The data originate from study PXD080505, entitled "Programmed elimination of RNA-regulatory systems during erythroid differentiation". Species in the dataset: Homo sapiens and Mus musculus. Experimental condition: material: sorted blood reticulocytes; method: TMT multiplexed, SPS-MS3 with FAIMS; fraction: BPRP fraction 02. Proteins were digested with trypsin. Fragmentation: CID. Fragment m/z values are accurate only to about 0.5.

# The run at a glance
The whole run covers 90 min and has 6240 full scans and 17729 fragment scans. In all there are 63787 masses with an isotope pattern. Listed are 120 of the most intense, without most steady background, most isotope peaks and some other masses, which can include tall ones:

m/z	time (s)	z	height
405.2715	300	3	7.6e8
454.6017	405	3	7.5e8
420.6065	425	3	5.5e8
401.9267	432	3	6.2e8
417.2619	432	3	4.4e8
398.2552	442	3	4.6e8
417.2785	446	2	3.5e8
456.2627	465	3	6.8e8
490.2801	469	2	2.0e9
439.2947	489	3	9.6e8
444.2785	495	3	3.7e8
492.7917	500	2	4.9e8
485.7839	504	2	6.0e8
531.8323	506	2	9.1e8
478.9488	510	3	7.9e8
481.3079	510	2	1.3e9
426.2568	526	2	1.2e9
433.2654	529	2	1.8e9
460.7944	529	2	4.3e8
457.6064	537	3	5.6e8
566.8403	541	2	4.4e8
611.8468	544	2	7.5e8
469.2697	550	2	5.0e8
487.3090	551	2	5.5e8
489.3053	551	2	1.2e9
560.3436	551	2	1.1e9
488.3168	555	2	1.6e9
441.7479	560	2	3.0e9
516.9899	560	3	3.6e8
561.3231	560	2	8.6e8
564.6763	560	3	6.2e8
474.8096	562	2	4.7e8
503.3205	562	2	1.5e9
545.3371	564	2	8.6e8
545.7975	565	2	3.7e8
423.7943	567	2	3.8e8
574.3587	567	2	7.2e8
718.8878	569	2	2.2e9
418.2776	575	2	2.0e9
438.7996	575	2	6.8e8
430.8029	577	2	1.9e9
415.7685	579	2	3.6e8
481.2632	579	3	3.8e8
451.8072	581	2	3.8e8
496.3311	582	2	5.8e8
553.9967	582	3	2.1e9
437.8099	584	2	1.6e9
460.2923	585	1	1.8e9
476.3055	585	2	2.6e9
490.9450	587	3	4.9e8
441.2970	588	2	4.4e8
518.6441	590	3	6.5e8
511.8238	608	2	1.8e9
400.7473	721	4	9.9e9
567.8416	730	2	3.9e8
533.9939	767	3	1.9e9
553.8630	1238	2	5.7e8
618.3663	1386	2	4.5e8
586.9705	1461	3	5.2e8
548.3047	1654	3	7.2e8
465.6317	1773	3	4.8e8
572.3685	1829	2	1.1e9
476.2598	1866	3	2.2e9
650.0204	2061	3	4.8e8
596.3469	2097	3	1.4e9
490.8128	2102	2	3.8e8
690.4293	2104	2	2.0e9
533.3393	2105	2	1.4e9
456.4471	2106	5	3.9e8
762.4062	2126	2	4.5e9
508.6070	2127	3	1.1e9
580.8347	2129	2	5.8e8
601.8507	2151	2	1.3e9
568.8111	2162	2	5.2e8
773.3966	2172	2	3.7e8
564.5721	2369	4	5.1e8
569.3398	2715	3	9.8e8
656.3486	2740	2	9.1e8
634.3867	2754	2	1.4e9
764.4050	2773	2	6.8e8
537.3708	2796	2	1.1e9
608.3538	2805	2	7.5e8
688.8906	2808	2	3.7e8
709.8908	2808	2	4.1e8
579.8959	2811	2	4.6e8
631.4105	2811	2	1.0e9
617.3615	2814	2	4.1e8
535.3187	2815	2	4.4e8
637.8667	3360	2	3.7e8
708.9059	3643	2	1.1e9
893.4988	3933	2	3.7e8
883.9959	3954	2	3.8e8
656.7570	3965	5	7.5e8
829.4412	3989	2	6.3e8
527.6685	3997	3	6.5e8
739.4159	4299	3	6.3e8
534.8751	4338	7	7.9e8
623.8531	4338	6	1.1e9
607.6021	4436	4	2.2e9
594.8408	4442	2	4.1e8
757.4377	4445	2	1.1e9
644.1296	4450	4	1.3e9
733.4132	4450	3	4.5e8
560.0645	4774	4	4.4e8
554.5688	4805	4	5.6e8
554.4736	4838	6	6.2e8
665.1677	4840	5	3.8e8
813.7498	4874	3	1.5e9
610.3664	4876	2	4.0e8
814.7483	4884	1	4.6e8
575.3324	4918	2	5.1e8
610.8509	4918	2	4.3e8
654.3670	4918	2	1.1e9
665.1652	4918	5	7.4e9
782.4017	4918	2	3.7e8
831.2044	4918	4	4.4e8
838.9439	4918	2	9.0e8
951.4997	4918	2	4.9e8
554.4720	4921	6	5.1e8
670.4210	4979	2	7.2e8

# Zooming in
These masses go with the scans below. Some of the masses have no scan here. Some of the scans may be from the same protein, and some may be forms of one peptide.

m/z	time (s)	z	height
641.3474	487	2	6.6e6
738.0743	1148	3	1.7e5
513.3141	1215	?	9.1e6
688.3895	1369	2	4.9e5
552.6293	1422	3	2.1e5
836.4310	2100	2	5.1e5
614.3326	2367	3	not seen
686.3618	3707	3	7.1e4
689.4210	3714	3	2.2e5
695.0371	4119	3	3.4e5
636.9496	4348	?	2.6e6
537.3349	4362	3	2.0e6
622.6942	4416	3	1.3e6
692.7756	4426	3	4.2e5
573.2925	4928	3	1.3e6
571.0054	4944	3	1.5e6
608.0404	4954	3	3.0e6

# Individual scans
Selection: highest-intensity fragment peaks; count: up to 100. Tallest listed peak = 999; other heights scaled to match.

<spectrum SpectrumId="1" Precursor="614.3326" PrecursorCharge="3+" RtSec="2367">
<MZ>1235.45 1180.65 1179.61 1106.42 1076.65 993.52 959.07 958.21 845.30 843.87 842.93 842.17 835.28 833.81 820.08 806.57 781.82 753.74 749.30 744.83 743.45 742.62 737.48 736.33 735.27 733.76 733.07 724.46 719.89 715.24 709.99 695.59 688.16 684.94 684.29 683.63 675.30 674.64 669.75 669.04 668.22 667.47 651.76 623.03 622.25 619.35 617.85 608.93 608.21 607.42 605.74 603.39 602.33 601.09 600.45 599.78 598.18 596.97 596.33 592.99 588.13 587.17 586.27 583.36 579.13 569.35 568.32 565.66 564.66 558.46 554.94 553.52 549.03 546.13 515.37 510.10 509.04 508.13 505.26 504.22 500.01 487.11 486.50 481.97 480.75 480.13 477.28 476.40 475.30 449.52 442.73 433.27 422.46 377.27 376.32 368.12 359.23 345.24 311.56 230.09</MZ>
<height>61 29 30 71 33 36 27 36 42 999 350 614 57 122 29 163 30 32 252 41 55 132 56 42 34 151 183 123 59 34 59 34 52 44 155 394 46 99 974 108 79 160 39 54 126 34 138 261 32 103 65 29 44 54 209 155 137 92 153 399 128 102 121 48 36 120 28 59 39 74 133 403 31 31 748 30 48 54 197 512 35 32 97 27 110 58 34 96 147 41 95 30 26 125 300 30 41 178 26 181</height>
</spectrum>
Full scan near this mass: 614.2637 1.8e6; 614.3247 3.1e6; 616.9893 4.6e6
Fragment annotation:
b(10)++	669.75
y(2)+	504.22
y(1)+	376.32
y(11)++	749.30
y(2)+ 13C	505.26
b(1)+	345.24
y(10)++	667.47
b(11)++	733.76
y(9)++	617.85
b(11)-H2O++	724.46
y(8)++	569.35
b(3)+	607.42
b(6)-H2O++	442.73
Interpretation: [TMT6plex]-DYVPPTANLDQK[TMT6plex], carrying a sodium ion in place of a proton (+21.982 Da) at an undetermined site
Estimated confidence: 0.40
From: Staphylococcal nuclease domain-containing protein 1 (Snd1, Q78PY7), if the peptide is right

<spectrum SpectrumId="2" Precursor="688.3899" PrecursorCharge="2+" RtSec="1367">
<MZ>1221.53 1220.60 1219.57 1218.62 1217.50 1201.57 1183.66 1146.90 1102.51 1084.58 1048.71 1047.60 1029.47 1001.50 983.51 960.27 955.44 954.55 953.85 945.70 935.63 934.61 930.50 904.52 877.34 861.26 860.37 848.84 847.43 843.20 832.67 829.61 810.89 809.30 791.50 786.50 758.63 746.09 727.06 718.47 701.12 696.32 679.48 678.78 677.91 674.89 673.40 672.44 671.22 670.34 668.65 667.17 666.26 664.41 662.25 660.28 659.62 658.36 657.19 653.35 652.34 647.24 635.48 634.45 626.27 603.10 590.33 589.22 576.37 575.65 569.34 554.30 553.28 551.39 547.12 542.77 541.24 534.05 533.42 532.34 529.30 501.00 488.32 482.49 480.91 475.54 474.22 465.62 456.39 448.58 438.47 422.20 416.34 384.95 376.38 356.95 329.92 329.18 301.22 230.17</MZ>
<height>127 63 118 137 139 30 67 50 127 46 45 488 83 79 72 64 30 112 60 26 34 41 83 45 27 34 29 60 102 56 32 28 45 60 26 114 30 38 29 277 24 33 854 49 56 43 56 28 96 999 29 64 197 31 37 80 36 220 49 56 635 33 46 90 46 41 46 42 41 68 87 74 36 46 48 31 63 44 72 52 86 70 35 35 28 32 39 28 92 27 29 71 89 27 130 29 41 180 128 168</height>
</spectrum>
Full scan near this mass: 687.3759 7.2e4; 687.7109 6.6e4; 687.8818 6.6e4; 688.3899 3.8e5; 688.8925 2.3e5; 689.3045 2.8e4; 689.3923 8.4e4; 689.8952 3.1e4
Fragment annotation:
precursor-H2O++	679.48
y(10)+	1047.60
y(7)+	718.47
b(4)+	658.36
b(1)+	329.18
a(1)+	301.22
b(9)+	1102.51
b(5)+	786.50
y(8)+	847.43
b(2)+	416.34
b(3)+	529.30
y(10)-H2O+	1029.47
b(7)+	930.50
b(8)+	1001.50
b(8)-H2O+	983.51
y(5)+	533.42
b(10)-H2O+	1183.66
b(9)-H2O+	1084.58
y(6)+	590.33
y(10)+ 13C	1048.71
b(10)+	1201.57
Interpretation: [TMT6plex]-VSLEQGSATVR
Estimated confidence: 0.99
From: Copper-transporting ATPase 2 (Atp7b, Q64446)

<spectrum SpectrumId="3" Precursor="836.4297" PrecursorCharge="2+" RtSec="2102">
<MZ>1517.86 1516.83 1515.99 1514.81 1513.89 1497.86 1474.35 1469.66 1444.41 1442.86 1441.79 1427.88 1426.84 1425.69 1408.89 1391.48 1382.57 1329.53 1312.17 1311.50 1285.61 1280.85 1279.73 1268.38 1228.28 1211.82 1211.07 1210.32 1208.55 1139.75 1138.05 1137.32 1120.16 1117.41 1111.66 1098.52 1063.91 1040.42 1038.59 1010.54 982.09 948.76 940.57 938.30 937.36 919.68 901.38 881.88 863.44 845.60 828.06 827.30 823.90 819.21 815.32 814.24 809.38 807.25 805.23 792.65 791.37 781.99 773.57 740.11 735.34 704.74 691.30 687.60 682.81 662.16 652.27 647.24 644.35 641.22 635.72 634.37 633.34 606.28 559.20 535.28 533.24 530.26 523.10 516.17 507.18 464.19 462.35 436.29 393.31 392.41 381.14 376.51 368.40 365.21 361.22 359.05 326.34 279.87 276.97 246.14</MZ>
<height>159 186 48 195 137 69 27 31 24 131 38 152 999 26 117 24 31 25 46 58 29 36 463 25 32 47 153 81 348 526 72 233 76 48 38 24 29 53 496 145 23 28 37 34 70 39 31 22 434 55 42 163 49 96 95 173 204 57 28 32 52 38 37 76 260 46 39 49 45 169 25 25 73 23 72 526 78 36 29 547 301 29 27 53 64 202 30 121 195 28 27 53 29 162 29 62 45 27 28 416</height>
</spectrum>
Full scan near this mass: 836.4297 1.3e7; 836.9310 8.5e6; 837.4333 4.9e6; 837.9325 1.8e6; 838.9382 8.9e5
Fragment annotation:
b(11)+	1426.84
b(3)+	535.28
b(8)+	1139.75
b(4)+	634.37
y(9)+	1038.59
y(12)+	1279.73
b(6)+	863.44
y(2)+	246.14
y(11)+	1208.55
y(5)+	533.24
b(5)+	735.34
y(10)+	1137.32
y(7)+	809.38
b(2)+	464.19
b(1)+	393.31
y(6)+	662.16
precursor-H2O++	827.30
a(1)+	365.21
b(11)+ 13C	1427.88
b(7)+	1010.54
a(2)+	436.29
y(6)-H2O+	644.35
y(8)+	937.36
b(12)+	1497.86
a(3)+	507.18
b(6)-H2O+	845.60
y(5)-NH3+	516.17
y(7)-H2O+	791.37
a(4)+	606.28
y(12)+ 13C	1280.85
y(8)+ 13C	938.30
y(4)+	462.35
y(3)+	361.22
Interpretation: [TMT6plex]-YAAVTQFEATDAR
Estimated confidence: 0.99
From: Puromycin-sensitive aminopeptidase (Npepps, Q11011) (or a close relative)

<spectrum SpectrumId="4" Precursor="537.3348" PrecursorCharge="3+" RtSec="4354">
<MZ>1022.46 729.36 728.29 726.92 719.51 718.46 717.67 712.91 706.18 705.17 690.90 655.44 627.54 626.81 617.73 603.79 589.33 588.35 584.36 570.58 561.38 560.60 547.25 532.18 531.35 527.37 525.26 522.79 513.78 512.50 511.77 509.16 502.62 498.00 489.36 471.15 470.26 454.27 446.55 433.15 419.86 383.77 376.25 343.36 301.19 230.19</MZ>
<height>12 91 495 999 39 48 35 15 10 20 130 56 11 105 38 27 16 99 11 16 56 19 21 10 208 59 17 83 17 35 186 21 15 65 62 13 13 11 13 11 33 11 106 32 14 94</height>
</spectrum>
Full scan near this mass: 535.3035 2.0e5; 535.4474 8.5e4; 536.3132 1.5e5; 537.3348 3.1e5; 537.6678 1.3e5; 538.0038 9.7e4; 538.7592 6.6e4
Fragment annotation:
precursor-H2O+++	531.35
b(8)++	511.77
y(1)+	376.25
y(9)++	626.81
y(3)+	588.35
y(2)+	489.36
y(10)++	655.44
y(5)++	419.86
y(3)+ 13C	589.33
Interpretation: [TMT6plex]-AGIISTVEVLK[TMT6plex], carrying a sodium ion in place of a proton (+21.982 Da) at an undetermined site
Estimated confidence: 0.90
From: Puromycin-sensitive aminopeptidase (Npepps, Q11011)

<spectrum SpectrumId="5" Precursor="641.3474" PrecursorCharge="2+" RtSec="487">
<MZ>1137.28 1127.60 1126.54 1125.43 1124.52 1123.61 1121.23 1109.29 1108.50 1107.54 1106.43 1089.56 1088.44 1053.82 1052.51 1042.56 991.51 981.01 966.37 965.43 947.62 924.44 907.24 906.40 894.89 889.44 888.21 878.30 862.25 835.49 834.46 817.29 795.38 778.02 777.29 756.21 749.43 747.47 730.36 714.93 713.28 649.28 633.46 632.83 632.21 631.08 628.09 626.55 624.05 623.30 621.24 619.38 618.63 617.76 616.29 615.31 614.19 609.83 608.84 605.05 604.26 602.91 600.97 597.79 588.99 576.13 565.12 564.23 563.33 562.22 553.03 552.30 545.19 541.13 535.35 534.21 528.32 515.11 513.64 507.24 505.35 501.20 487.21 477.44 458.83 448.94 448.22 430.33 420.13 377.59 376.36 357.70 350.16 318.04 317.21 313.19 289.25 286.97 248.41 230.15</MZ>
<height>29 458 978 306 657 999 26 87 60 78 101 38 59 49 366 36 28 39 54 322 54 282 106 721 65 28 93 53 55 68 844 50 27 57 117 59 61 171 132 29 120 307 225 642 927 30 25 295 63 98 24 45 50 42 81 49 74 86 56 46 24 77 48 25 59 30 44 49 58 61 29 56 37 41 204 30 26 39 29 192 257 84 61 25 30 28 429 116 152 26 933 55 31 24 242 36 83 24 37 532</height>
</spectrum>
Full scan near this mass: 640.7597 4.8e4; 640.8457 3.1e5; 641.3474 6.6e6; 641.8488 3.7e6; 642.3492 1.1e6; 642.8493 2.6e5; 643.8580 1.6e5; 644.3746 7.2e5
Fragment annotation:
y(1)+	376.36
precursor-H2O++	632.21
y(5)+	834.46
b(6)+	906.40
b(2)+	448.22
y(6)+	965.43
b(4)+	649.28
y(2)+	505.35
b(1)+	317.21
b(3)+	535.35
a(3)+	507.24
y(4)+	747.47
a(2)+	420.13
y(4)-NH3+	730.36
b(5)+	777.29
b(2)-H2O+	430.33
b(6)+ 13C	907.24
a(1)+	289.25
y(3)-NH3+	616.29
y(5)+ 13C	835.49
a(5)+	749.43
y(6)+ 13C	966.37
Interpretation: [TMT6plex]-SMSNQEK[TMT6plex]
Estimated confidence: 0.95
From: Transcription factor SOX-6 (Sox6, P40645)

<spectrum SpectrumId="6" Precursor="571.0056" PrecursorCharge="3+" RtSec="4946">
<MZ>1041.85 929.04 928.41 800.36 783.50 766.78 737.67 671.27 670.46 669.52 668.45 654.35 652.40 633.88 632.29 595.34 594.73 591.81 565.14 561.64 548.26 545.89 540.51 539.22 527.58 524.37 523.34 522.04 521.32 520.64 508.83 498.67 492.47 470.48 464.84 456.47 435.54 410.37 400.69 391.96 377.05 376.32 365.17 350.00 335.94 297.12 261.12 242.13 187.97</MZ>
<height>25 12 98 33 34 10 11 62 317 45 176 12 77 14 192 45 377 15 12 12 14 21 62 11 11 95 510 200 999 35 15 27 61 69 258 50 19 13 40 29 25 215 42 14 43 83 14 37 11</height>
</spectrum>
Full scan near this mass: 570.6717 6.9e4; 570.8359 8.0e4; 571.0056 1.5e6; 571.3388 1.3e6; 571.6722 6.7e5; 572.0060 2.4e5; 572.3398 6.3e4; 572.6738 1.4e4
Fragment annotation:
b(8)++	521.32
y(2)+	523.34
b(9)++	594.73
y(3)+	670.46
b(7)++	464.84
y(1)+	376.32
b(4)+	632.29
b(10)++	668.45
b(7)+	928.41
y(2)+ 13C	524.37
y(3)-H2O+	652.40
y(7)++	540.51
y(3)+ 13C	671.27
y(3)++	335.94
b(5)++	365.17
b(6)++	400.69
y(4)+	783.50
b(6)+	800.36
Interpretation: [TMT6plex]-SALMPAQLFFK[TMT6plex]
Estimated confidence: 0.99
From: Phosphatidylinositol 3-kinase catalytic subunit type 3 (Pik3c3, Q6PF93)

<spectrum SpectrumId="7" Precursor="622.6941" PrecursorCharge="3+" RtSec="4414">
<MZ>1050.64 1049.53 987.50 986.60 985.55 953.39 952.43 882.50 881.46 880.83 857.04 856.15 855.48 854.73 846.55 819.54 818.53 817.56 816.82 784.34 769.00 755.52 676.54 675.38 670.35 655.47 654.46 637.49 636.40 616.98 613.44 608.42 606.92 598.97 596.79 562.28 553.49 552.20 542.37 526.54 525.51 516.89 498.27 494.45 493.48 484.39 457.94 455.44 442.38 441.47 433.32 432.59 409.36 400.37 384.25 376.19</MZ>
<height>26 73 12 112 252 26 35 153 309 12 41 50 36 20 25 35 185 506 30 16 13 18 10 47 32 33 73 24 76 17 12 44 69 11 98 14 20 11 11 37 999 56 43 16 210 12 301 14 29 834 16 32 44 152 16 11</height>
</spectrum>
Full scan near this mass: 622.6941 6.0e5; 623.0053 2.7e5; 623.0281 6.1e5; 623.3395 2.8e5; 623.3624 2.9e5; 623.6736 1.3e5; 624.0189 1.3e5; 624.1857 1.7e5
Fragment annotation:
y(10)++	525.51
y(8)++	441.47
b(5)+	817.56
y(8)+	881.46
b(6)++	457.94
b(7)+	985.55
b(7)++	493.48
b(5)+ 13C	818.53
y(8)+ 13C	882.50
b(7)+ 13C	986.60
b(4)-H2O+	636.40
b(4)+	654.46
y(10)+	1049.53
y(11)++	606.92
y(4)+	498.27
y(9)+	952.43
b(4)+ 13C	655.47
y(6)+	670.35
y(9)+ 13C	953.39
y(10)+ 13C	1050.64
b(14)++	846.55
b(4)-H2O+ 13C	637.49
b(3)+	553.49
Interpretation: [TMT6plex]-LPLTYPAPNGDPILR
Estimated confidence: 0.99
From: Protein unc-13 homolog D (Unc13d, B2RUP2)

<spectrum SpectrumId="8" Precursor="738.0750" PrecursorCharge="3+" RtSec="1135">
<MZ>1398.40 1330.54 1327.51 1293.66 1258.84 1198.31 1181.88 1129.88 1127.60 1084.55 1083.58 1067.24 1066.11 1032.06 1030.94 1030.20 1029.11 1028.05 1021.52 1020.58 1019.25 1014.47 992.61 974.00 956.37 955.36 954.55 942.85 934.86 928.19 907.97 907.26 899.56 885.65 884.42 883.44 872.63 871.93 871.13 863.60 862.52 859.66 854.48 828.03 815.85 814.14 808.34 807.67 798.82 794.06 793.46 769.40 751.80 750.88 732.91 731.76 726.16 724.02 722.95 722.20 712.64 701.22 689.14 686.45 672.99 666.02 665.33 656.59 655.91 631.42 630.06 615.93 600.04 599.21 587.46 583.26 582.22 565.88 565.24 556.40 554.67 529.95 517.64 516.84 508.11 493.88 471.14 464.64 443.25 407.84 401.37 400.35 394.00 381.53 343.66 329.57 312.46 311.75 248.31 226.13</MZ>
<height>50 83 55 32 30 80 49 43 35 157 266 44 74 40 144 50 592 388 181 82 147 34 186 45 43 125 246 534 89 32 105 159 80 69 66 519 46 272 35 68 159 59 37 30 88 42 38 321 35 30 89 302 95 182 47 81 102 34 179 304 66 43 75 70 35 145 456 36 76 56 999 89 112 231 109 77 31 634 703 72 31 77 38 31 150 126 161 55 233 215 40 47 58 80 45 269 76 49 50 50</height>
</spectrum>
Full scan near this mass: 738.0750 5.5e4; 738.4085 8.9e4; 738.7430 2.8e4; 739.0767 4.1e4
Fragment annotation:
b(7)++	630.06
b(6)++	565.24
b(14)++	942.85
y(9)+	883.44
b(8)++	665.33
b(11)++	807.67
b(9)++	722.20
y(8)+	769.40
b(12)++	871.93
y(11)+	1083.58
y(10)+	954.55
b(4)++	443.25
y(6)+	599.21
b(3)++	407.84
b(10)++	750.88
y(5)+	471.14
b(13)++	907.26
b(12)-H2O++	862.52
y(11)+ 13C	1084.55
b(5)++	508.11
y(10)+ 13C	955.36
b(1)+	587.46
b(2)+	686.45
b(4)+	885.65
y(9)+ 13C	884.42
y(13)+	1327.51
y(4)+	400.35
b(5)+	1014.47
b(7)+	1258.84
Interpretation: [TMT6plex]-K[TMT6plex]VQAEDEANGLQAAPGR
Estimated confidence: 0.99
From: CAP-Gly domain-containing linker protein 1 (Clip1, Q922J3)

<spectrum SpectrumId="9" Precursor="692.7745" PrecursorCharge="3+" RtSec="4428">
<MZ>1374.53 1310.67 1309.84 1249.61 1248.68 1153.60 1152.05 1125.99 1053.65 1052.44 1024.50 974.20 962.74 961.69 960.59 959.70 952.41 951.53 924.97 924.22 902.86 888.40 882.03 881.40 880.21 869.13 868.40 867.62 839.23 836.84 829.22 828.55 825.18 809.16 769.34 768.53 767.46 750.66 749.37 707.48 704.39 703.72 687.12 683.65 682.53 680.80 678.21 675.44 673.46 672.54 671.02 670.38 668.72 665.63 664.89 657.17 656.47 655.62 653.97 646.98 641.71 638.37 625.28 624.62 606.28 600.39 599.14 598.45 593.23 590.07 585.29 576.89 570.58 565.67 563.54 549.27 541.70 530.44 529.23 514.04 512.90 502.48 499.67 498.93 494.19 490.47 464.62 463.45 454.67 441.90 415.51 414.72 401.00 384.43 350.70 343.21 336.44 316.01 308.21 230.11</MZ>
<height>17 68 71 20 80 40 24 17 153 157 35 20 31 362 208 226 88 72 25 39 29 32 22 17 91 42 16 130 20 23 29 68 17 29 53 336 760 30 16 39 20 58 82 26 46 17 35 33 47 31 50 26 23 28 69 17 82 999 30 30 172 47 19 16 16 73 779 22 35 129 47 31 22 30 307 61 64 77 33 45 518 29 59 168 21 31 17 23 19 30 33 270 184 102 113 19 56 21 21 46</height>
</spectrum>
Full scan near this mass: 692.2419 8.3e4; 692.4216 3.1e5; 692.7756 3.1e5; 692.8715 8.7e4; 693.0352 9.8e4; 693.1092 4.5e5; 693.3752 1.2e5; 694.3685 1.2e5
Fragment annotation:
b(8)++	655.62
b(7)++	599.14
y(6)+	767.46
b(5)++	512.90
y(6)+ 13C	768.53
b(6)++	563.54
b(3)++	414.72
y(9)+	1052.44
y(13)++	867.62
b(7)-H2O++	590.07
b(2)++	350.70
y(6)++	384.43
y(7)+	880.21
y(11)+	1248.68
b(8)+	1309.84
b(3)+	828.55
b(8)+ 13C	1310.67
b(5)+	1024.50
b(11)++	809.16
y(5)+	670.38
y(11)+ 13C	1249.61
y(7)+ 13C	881.40
Interpretation: [TMT6plex]-IK[TMT6plex]QPVTALPPLWVR
Estimated confidence: 0.99
From: Protein zwilch homolog (Zwilch, Q8R060)

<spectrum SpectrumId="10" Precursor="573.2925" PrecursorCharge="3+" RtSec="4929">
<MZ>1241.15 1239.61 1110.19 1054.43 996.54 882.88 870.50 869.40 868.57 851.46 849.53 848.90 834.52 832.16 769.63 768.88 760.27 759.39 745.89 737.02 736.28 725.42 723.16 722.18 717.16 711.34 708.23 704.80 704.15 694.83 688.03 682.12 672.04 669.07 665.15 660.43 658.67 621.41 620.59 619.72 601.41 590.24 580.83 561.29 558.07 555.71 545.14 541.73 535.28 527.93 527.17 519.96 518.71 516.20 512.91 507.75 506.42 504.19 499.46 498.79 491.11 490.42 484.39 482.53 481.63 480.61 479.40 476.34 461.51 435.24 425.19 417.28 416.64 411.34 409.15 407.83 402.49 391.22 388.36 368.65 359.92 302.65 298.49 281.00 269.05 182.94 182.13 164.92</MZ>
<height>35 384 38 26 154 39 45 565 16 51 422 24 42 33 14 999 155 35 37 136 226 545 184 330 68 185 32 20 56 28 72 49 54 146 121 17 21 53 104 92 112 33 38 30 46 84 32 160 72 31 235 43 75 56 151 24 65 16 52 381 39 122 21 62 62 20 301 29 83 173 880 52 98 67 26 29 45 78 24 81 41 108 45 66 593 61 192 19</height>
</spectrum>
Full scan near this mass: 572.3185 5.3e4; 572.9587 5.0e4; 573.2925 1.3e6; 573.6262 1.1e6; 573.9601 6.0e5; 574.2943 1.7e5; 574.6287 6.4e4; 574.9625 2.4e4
Fragment annotation:
b(13)++	768.88
b(6)++	425.19
y(2)+	269.05
y(8)+	869.40
b(12)++	725.42
b(6)+	849.53
b(10)+	1239.61
b(7)++	498.79
y(7)+	722.18
y(4)+	479.40
b(8)++	527.17
b(5)+	736.28
y(1)+	182.13
y(7)+ 13C	723.16
b(7)+	996.54
b(11)++	669.07
y(6)+	665.15
b(10)++	620.59
b(9)++	555.71
b(5)++	368.65
b(3)+	535.28
y(8)+ 13C	870.50
y(5)-H2O+	590.24
b(2)+	388.36
Interpretation: [TMT6plex]-SAFSNLFGGEPLSY
Estimated confidence: 0.99
From: Transferrin receptor protein 1 (Tfrc, Q62351)

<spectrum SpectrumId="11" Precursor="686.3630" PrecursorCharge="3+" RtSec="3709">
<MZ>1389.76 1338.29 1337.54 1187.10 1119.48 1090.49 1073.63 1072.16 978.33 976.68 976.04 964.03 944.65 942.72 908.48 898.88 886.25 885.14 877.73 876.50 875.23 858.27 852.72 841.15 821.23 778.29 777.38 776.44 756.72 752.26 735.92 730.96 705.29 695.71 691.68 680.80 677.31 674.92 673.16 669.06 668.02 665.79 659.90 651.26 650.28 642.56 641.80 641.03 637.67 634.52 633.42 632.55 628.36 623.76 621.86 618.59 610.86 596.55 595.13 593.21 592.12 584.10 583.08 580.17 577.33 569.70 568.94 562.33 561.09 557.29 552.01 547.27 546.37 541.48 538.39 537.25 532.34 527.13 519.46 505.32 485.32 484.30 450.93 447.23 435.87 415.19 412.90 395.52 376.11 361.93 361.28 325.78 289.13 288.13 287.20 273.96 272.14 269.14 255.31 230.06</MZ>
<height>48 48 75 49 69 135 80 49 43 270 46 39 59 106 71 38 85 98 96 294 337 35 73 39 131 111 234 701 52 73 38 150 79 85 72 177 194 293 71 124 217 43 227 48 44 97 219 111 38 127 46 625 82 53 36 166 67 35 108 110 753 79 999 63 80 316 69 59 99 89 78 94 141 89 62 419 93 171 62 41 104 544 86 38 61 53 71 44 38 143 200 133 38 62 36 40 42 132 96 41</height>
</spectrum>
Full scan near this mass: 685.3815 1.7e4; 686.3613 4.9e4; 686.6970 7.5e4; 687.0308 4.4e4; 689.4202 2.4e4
Fragment annotation:
b(9)-H2O++	583.08
b(9)++	592.12
y(6)+	776.44
b(10)-H2O++ or b(4)-H2O+	632.55
b(7)++	484.30
b(3)+	537.25
y(7)+	875.23
b(14)-H2O++	876.50
y(8)+	976.68
y(6)+ 13C	777.38
y(11)-H2O++	659.90
b(10)++	641.80
b(5)++	361.28
y(5)+	677.31
y(4)+	546.37
y(9)+	1090.49
b(4)++	325.78
b(3)++	269.14
b(13)++	821.23
b(8)-H2O++	532.34
b(8)++	541.48
b(3)+ 13C	538.39
y(2)+	288.13
b(4)+	650.28
Interpretation: [TMT6plex]-AVHIAMDNTVVMEEIR
Estimated confidence: 0.99
From: Cysteine protease ATG4B (Atg4b, Q8BGE6)

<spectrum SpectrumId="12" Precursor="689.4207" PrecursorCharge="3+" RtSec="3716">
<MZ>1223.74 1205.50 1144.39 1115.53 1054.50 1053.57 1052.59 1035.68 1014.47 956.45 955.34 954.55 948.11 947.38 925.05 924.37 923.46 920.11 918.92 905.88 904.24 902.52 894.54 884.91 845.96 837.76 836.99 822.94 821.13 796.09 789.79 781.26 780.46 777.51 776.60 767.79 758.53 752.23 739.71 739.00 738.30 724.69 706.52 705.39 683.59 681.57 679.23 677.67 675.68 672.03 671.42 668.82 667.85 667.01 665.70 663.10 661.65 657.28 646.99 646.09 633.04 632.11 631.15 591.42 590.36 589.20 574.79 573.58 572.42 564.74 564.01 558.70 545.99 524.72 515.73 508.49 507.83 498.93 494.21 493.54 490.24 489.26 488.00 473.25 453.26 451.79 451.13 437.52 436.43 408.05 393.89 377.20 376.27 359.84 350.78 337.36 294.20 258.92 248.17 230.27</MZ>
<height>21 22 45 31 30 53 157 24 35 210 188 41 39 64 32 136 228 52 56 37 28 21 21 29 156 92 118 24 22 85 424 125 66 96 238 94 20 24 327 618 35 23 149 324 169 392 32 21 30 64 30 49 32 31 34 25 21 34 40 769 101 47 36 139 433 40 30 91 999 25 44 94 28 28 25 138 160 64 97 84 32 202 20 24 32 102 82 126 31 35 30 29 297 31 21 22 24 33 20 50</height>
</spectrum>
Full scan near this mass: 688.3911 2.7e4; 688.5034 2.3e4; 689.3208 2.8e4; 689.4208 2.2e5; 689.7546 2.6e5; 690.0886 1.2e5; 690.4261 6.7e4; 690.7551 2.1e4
Fragment annotation:
b(6)++	572.42
b(7)++	646.09
b(9)++	739.00
y(3)+	590.36
b(10)++	789.79
b(8)++	681.57
y(4)+	705.39
y(1)+	376.27
y(6)+	923.46
y(2)+	489.26
b(5)++	507.83
y(7)+	1052.59
b(11)++	845.96
y(4)+ 13C	706.52
y(3)+ 13C	591.42
y(6)+ 13C	924.37
b(11)-H2O++	836.99
b(4)++	451.79
y(7)+ 13C	1053.57
y(2)+ 13C	490.24
y(1)+ 13C	377.20
Interpretation: [TMT6plex]-K[TMT6plex]LNSIEFADTIK[TMT6plex]
Estimated confidence: 0.99
From: Transferrin receptor protein 1 (Tfrc, Q62351)

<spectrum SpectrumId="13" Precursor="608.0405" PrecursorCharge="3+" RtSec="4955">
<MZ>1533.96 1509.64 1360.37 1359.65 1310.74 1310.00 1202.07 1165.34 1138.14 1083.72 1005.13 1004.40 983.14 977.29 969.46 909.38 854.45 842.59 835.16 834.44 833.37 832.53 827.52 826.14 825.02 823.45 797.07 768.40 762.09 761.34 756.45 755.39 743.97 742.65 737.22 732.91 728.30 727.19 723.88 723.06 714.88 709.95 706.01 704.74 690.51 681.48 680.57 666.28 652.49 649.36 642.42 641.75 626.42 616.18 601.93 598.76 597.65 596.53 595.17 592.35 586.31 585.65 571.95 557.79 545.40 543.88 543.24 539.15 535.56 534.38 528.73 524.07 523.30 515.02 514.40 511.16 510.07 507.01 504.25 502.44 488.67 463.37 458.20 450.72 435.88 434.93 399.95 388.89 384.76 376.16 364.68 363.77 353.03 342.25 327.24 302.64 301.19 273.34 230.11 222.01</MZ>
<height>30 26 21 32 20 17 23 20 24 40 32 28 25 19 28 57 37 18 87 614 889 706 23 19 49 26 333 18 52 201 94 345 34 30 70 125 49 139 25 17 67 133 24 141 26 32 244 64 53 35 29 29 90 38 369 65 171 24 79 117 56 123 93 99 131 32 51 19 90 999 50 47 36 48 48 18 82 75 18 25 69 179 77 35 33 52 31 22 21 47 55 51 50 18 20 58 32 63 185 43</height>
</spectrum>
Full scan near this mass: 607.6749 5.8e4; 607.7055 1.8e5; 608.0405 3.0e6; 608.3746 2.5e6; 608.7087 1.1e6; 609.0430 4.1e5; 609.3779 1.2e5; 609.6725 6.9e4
Fragment annotation:
y(7)++	534.38
precursor-H2O+++	601.93
b(5)+	755.39
b(10)++	680.57
y(11)++	761.34
y(2)+	463.37
y(10)++	704.74
y(4)+	727.19
b(5)+ 13C	756.45
b(4)+	626.42
y(4)+ 13C	728.30
y(1)+	376.16
b(6)+	854.45
b(10)+	1359.65
b(1)+	301.19
y(5)-NH3+	823.45
b(11)++	723.88
Interpretation: [TMT6plex]-ALLVEVQLLESK[TMT6plex], carrying a sodium ion in place of a proton (+21.982 Da) at an undetermined site
Estimated confidence: 0.90
From: 26S proteasome non-ATPase regulatory subunit 11 (Psmd11, Q8BG32)

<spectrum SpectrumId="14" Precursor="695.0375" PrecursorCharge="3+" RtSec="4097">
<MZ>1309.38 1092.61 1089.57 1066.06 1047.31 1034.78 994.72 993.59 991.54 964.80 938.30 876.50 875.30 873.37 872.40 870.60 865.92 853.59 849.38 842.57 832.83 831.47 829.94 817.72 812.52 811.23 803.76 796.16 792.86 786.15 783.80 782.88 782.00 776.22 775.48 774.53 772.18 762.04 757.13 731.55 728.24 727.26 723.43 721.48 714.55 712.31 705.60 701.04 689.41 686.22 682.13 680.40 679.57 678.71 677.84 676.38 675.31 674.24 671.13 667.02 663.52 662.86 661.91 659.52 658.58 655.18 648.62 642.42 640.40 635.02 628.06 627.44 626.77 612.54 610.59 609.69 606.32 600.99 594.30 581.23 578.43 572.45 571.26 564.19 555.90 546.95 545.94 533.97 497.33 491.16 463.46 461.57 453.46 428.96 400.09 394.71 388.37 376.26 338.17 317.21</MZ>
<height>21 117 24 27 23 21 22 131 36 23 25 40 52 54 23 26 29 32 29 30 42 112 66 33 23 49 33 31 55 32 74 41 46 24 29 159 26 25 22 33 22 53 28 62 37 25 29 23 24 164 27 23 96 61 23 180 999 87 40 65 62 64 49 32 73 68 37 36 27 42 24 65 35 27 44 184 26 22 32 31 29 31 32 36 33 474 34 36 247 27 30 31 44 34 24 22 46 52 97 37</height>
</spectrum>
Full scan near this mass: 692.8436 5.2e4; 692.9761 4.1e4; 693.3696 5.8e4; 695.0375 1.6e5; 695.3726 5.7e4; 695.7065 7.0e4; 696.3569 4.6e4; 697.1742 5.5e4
Fragment annotation:
y(4)+	675.31
b(8)++	546.95
b(7)++	497.33
y(4)+ 13C	676.38
y(5)+	774.53
b(7)+	993.59
b(8)+	1092.61
y(6)+	831.47
y(4)++	338.17
y(1)+	376.26
y(7)+	991.54
y(2)+	463.46
y(3)+	578.43
b(7)+ 13C	994.72
Interpretation: [TMT6plex]-ILDGM[Oxidation]FAVC[Carbamidomethyl]GVPDSK[TMT6plex]
Estimated confidence: 0.99
From: Histidine--tRNA ligase, cytoplasmic (Hars1, Q61035)

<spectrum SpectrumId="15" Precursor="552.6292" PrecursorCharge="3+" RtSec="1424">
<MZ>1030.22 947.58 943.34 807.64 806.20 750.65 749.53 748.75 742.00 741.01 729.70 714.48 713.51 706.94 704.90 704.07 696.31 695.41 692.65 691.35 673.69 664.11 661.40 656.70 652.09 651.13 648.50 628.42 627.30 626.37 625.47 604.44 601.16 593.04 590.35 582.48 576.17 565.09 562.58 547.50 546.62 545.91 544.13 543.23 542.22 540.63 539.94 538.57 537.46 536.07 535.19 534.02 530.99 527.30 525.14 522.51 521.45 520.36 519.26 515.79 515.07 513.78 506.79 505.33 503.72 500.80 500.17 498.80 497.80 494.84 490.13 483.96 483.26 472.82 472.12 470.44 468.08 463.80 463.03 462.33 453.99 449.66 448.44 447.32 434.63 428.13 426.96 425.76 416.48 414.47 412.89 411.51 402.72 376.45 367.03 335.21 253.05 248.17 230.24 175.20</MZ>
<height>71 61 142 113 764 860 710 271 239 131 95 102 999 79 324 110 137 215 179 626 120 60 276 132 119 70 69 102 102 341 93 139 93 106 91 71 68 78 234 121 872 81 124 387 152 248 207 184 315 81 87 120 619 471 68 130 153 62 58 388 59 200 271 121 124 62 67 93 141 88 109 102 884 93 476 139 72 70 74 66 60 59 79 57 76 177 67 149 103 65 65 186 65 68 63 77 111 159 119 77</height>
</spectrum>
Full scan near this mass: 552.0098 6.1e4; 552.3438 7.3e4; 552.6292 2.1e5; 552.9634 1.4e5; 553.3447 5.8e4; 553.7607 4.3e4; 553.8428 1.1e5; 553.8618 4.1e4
Fragment annotation:
b(5)+	713.51
b(7)++	483.26
precursor-H2O+++	546.62
y(6)+	806.20
y(5)+	691.35
y(7)++	472.12
b(3)+	527.30
y(8)++	515.79
b(4)+	626.37
b(10)++	661.40
b(5)-H2O+	695.41
b(2)+	428.13
b(6)++	425.76
y(7)+	943.34
b(5)+ 13C	714.48
b(4)+ 13C	627.30
y(1)+	175.20
y(2)+	335.21
b(7)-H2O+	947.58
Interpretation: [TMT6plex]-VVVVSHDENLC[Carbamidomethyl]R
Estimated confidence: 0.99
From: Lysophospholipase D GDPD3 (GDPD3, Q7L5L3, Homo sapiens)

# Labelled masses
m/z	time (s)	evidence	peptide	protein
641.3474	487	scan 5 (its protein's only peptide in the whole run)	[TMT6plex]-SMSNQEK[TMT6plex]	Sox6 (rests on one peptide)
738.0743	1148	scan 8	[TMT6plex]-K[TMT6plex]VQAEDEANGLQAAPGR	Clip1
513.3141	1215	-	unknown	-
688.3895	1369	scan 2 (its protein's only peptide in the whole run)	[TMT6plex]-VSLEQGSATVR	Atp7b (rests on one peptide)
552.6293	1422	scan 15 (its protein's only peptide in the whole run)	[TMT6plex]-VVVVSHDENLC[Carbamidomethyl]R	GDPD3 (rests on one peptide)
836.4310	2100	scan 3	[TMT6plex]-YAAVTQFEATDAR	Npepps (or a close relative)
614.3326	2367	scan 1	[TMT6plex]-DYVPPTANLDQK[TMT6plex] and a sodium ion in place of a proton (+21.982 Da), position not fixed by the fragments (only a guess)	Snd1, if the peptide is right
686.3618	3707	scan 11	[TMT6plex]-AVHIAMDNTVVMEEIR	Atg4b
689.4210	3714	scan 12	[TMT6plex]-K[TMT6plex]LNSIEFADTIK[TMT6plex]	Tfrc
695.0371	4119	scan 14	[TMT6plex]-ILDGM[Oxidation]FAVC[Carbamidomethyl]GVPDSK[TMT6plex]	Hars1
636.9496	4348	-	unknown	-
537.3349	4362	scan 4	[TMT6plex]-AGIISTVEVLK[TMT6plex], carrying a sodium ion in place of a proton (+21.982 Da) at an undetermined site	Npepps
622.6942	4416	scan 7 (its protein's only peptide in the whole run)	[TMT6plex]-LPLTYPAPNGDPILR	Unc13d (rests on one peptide)
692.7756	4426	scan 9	[TMT6plex]-IK[TMT6plex]QPVTALPPLWVR	Zwilch
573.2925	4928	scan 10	[TMT6plex]-SAFSNLFGGEPLSY	Tfrc
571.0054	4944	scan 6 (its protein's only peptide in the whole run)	[TMT6plex]-SALMPAQLFFK[TMT6plex]	Pik3c3 (rests on one peptide)
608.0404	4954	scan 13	[TMT6plex]-ALLVEVQLLESK[TMT6plex] + a sodium ion in place of a proton (+21.982 Da) (site open)	Psmd11

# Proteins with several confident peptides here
- Scans 3 and 4: 2 peptides of Puromycin-sensitive aminopeptidase (Npepps, Q11011). These scans cover residues 174-186 and 629-639 of its 920 residues. 1 of the peptides could also come from a close relative.
- Scans 10 and 12: 2 peptides of Transferrin receptor protein 1 (Tfrc, Q62351). These scans cover residues 7-20 and 136-147 of its 763 residues.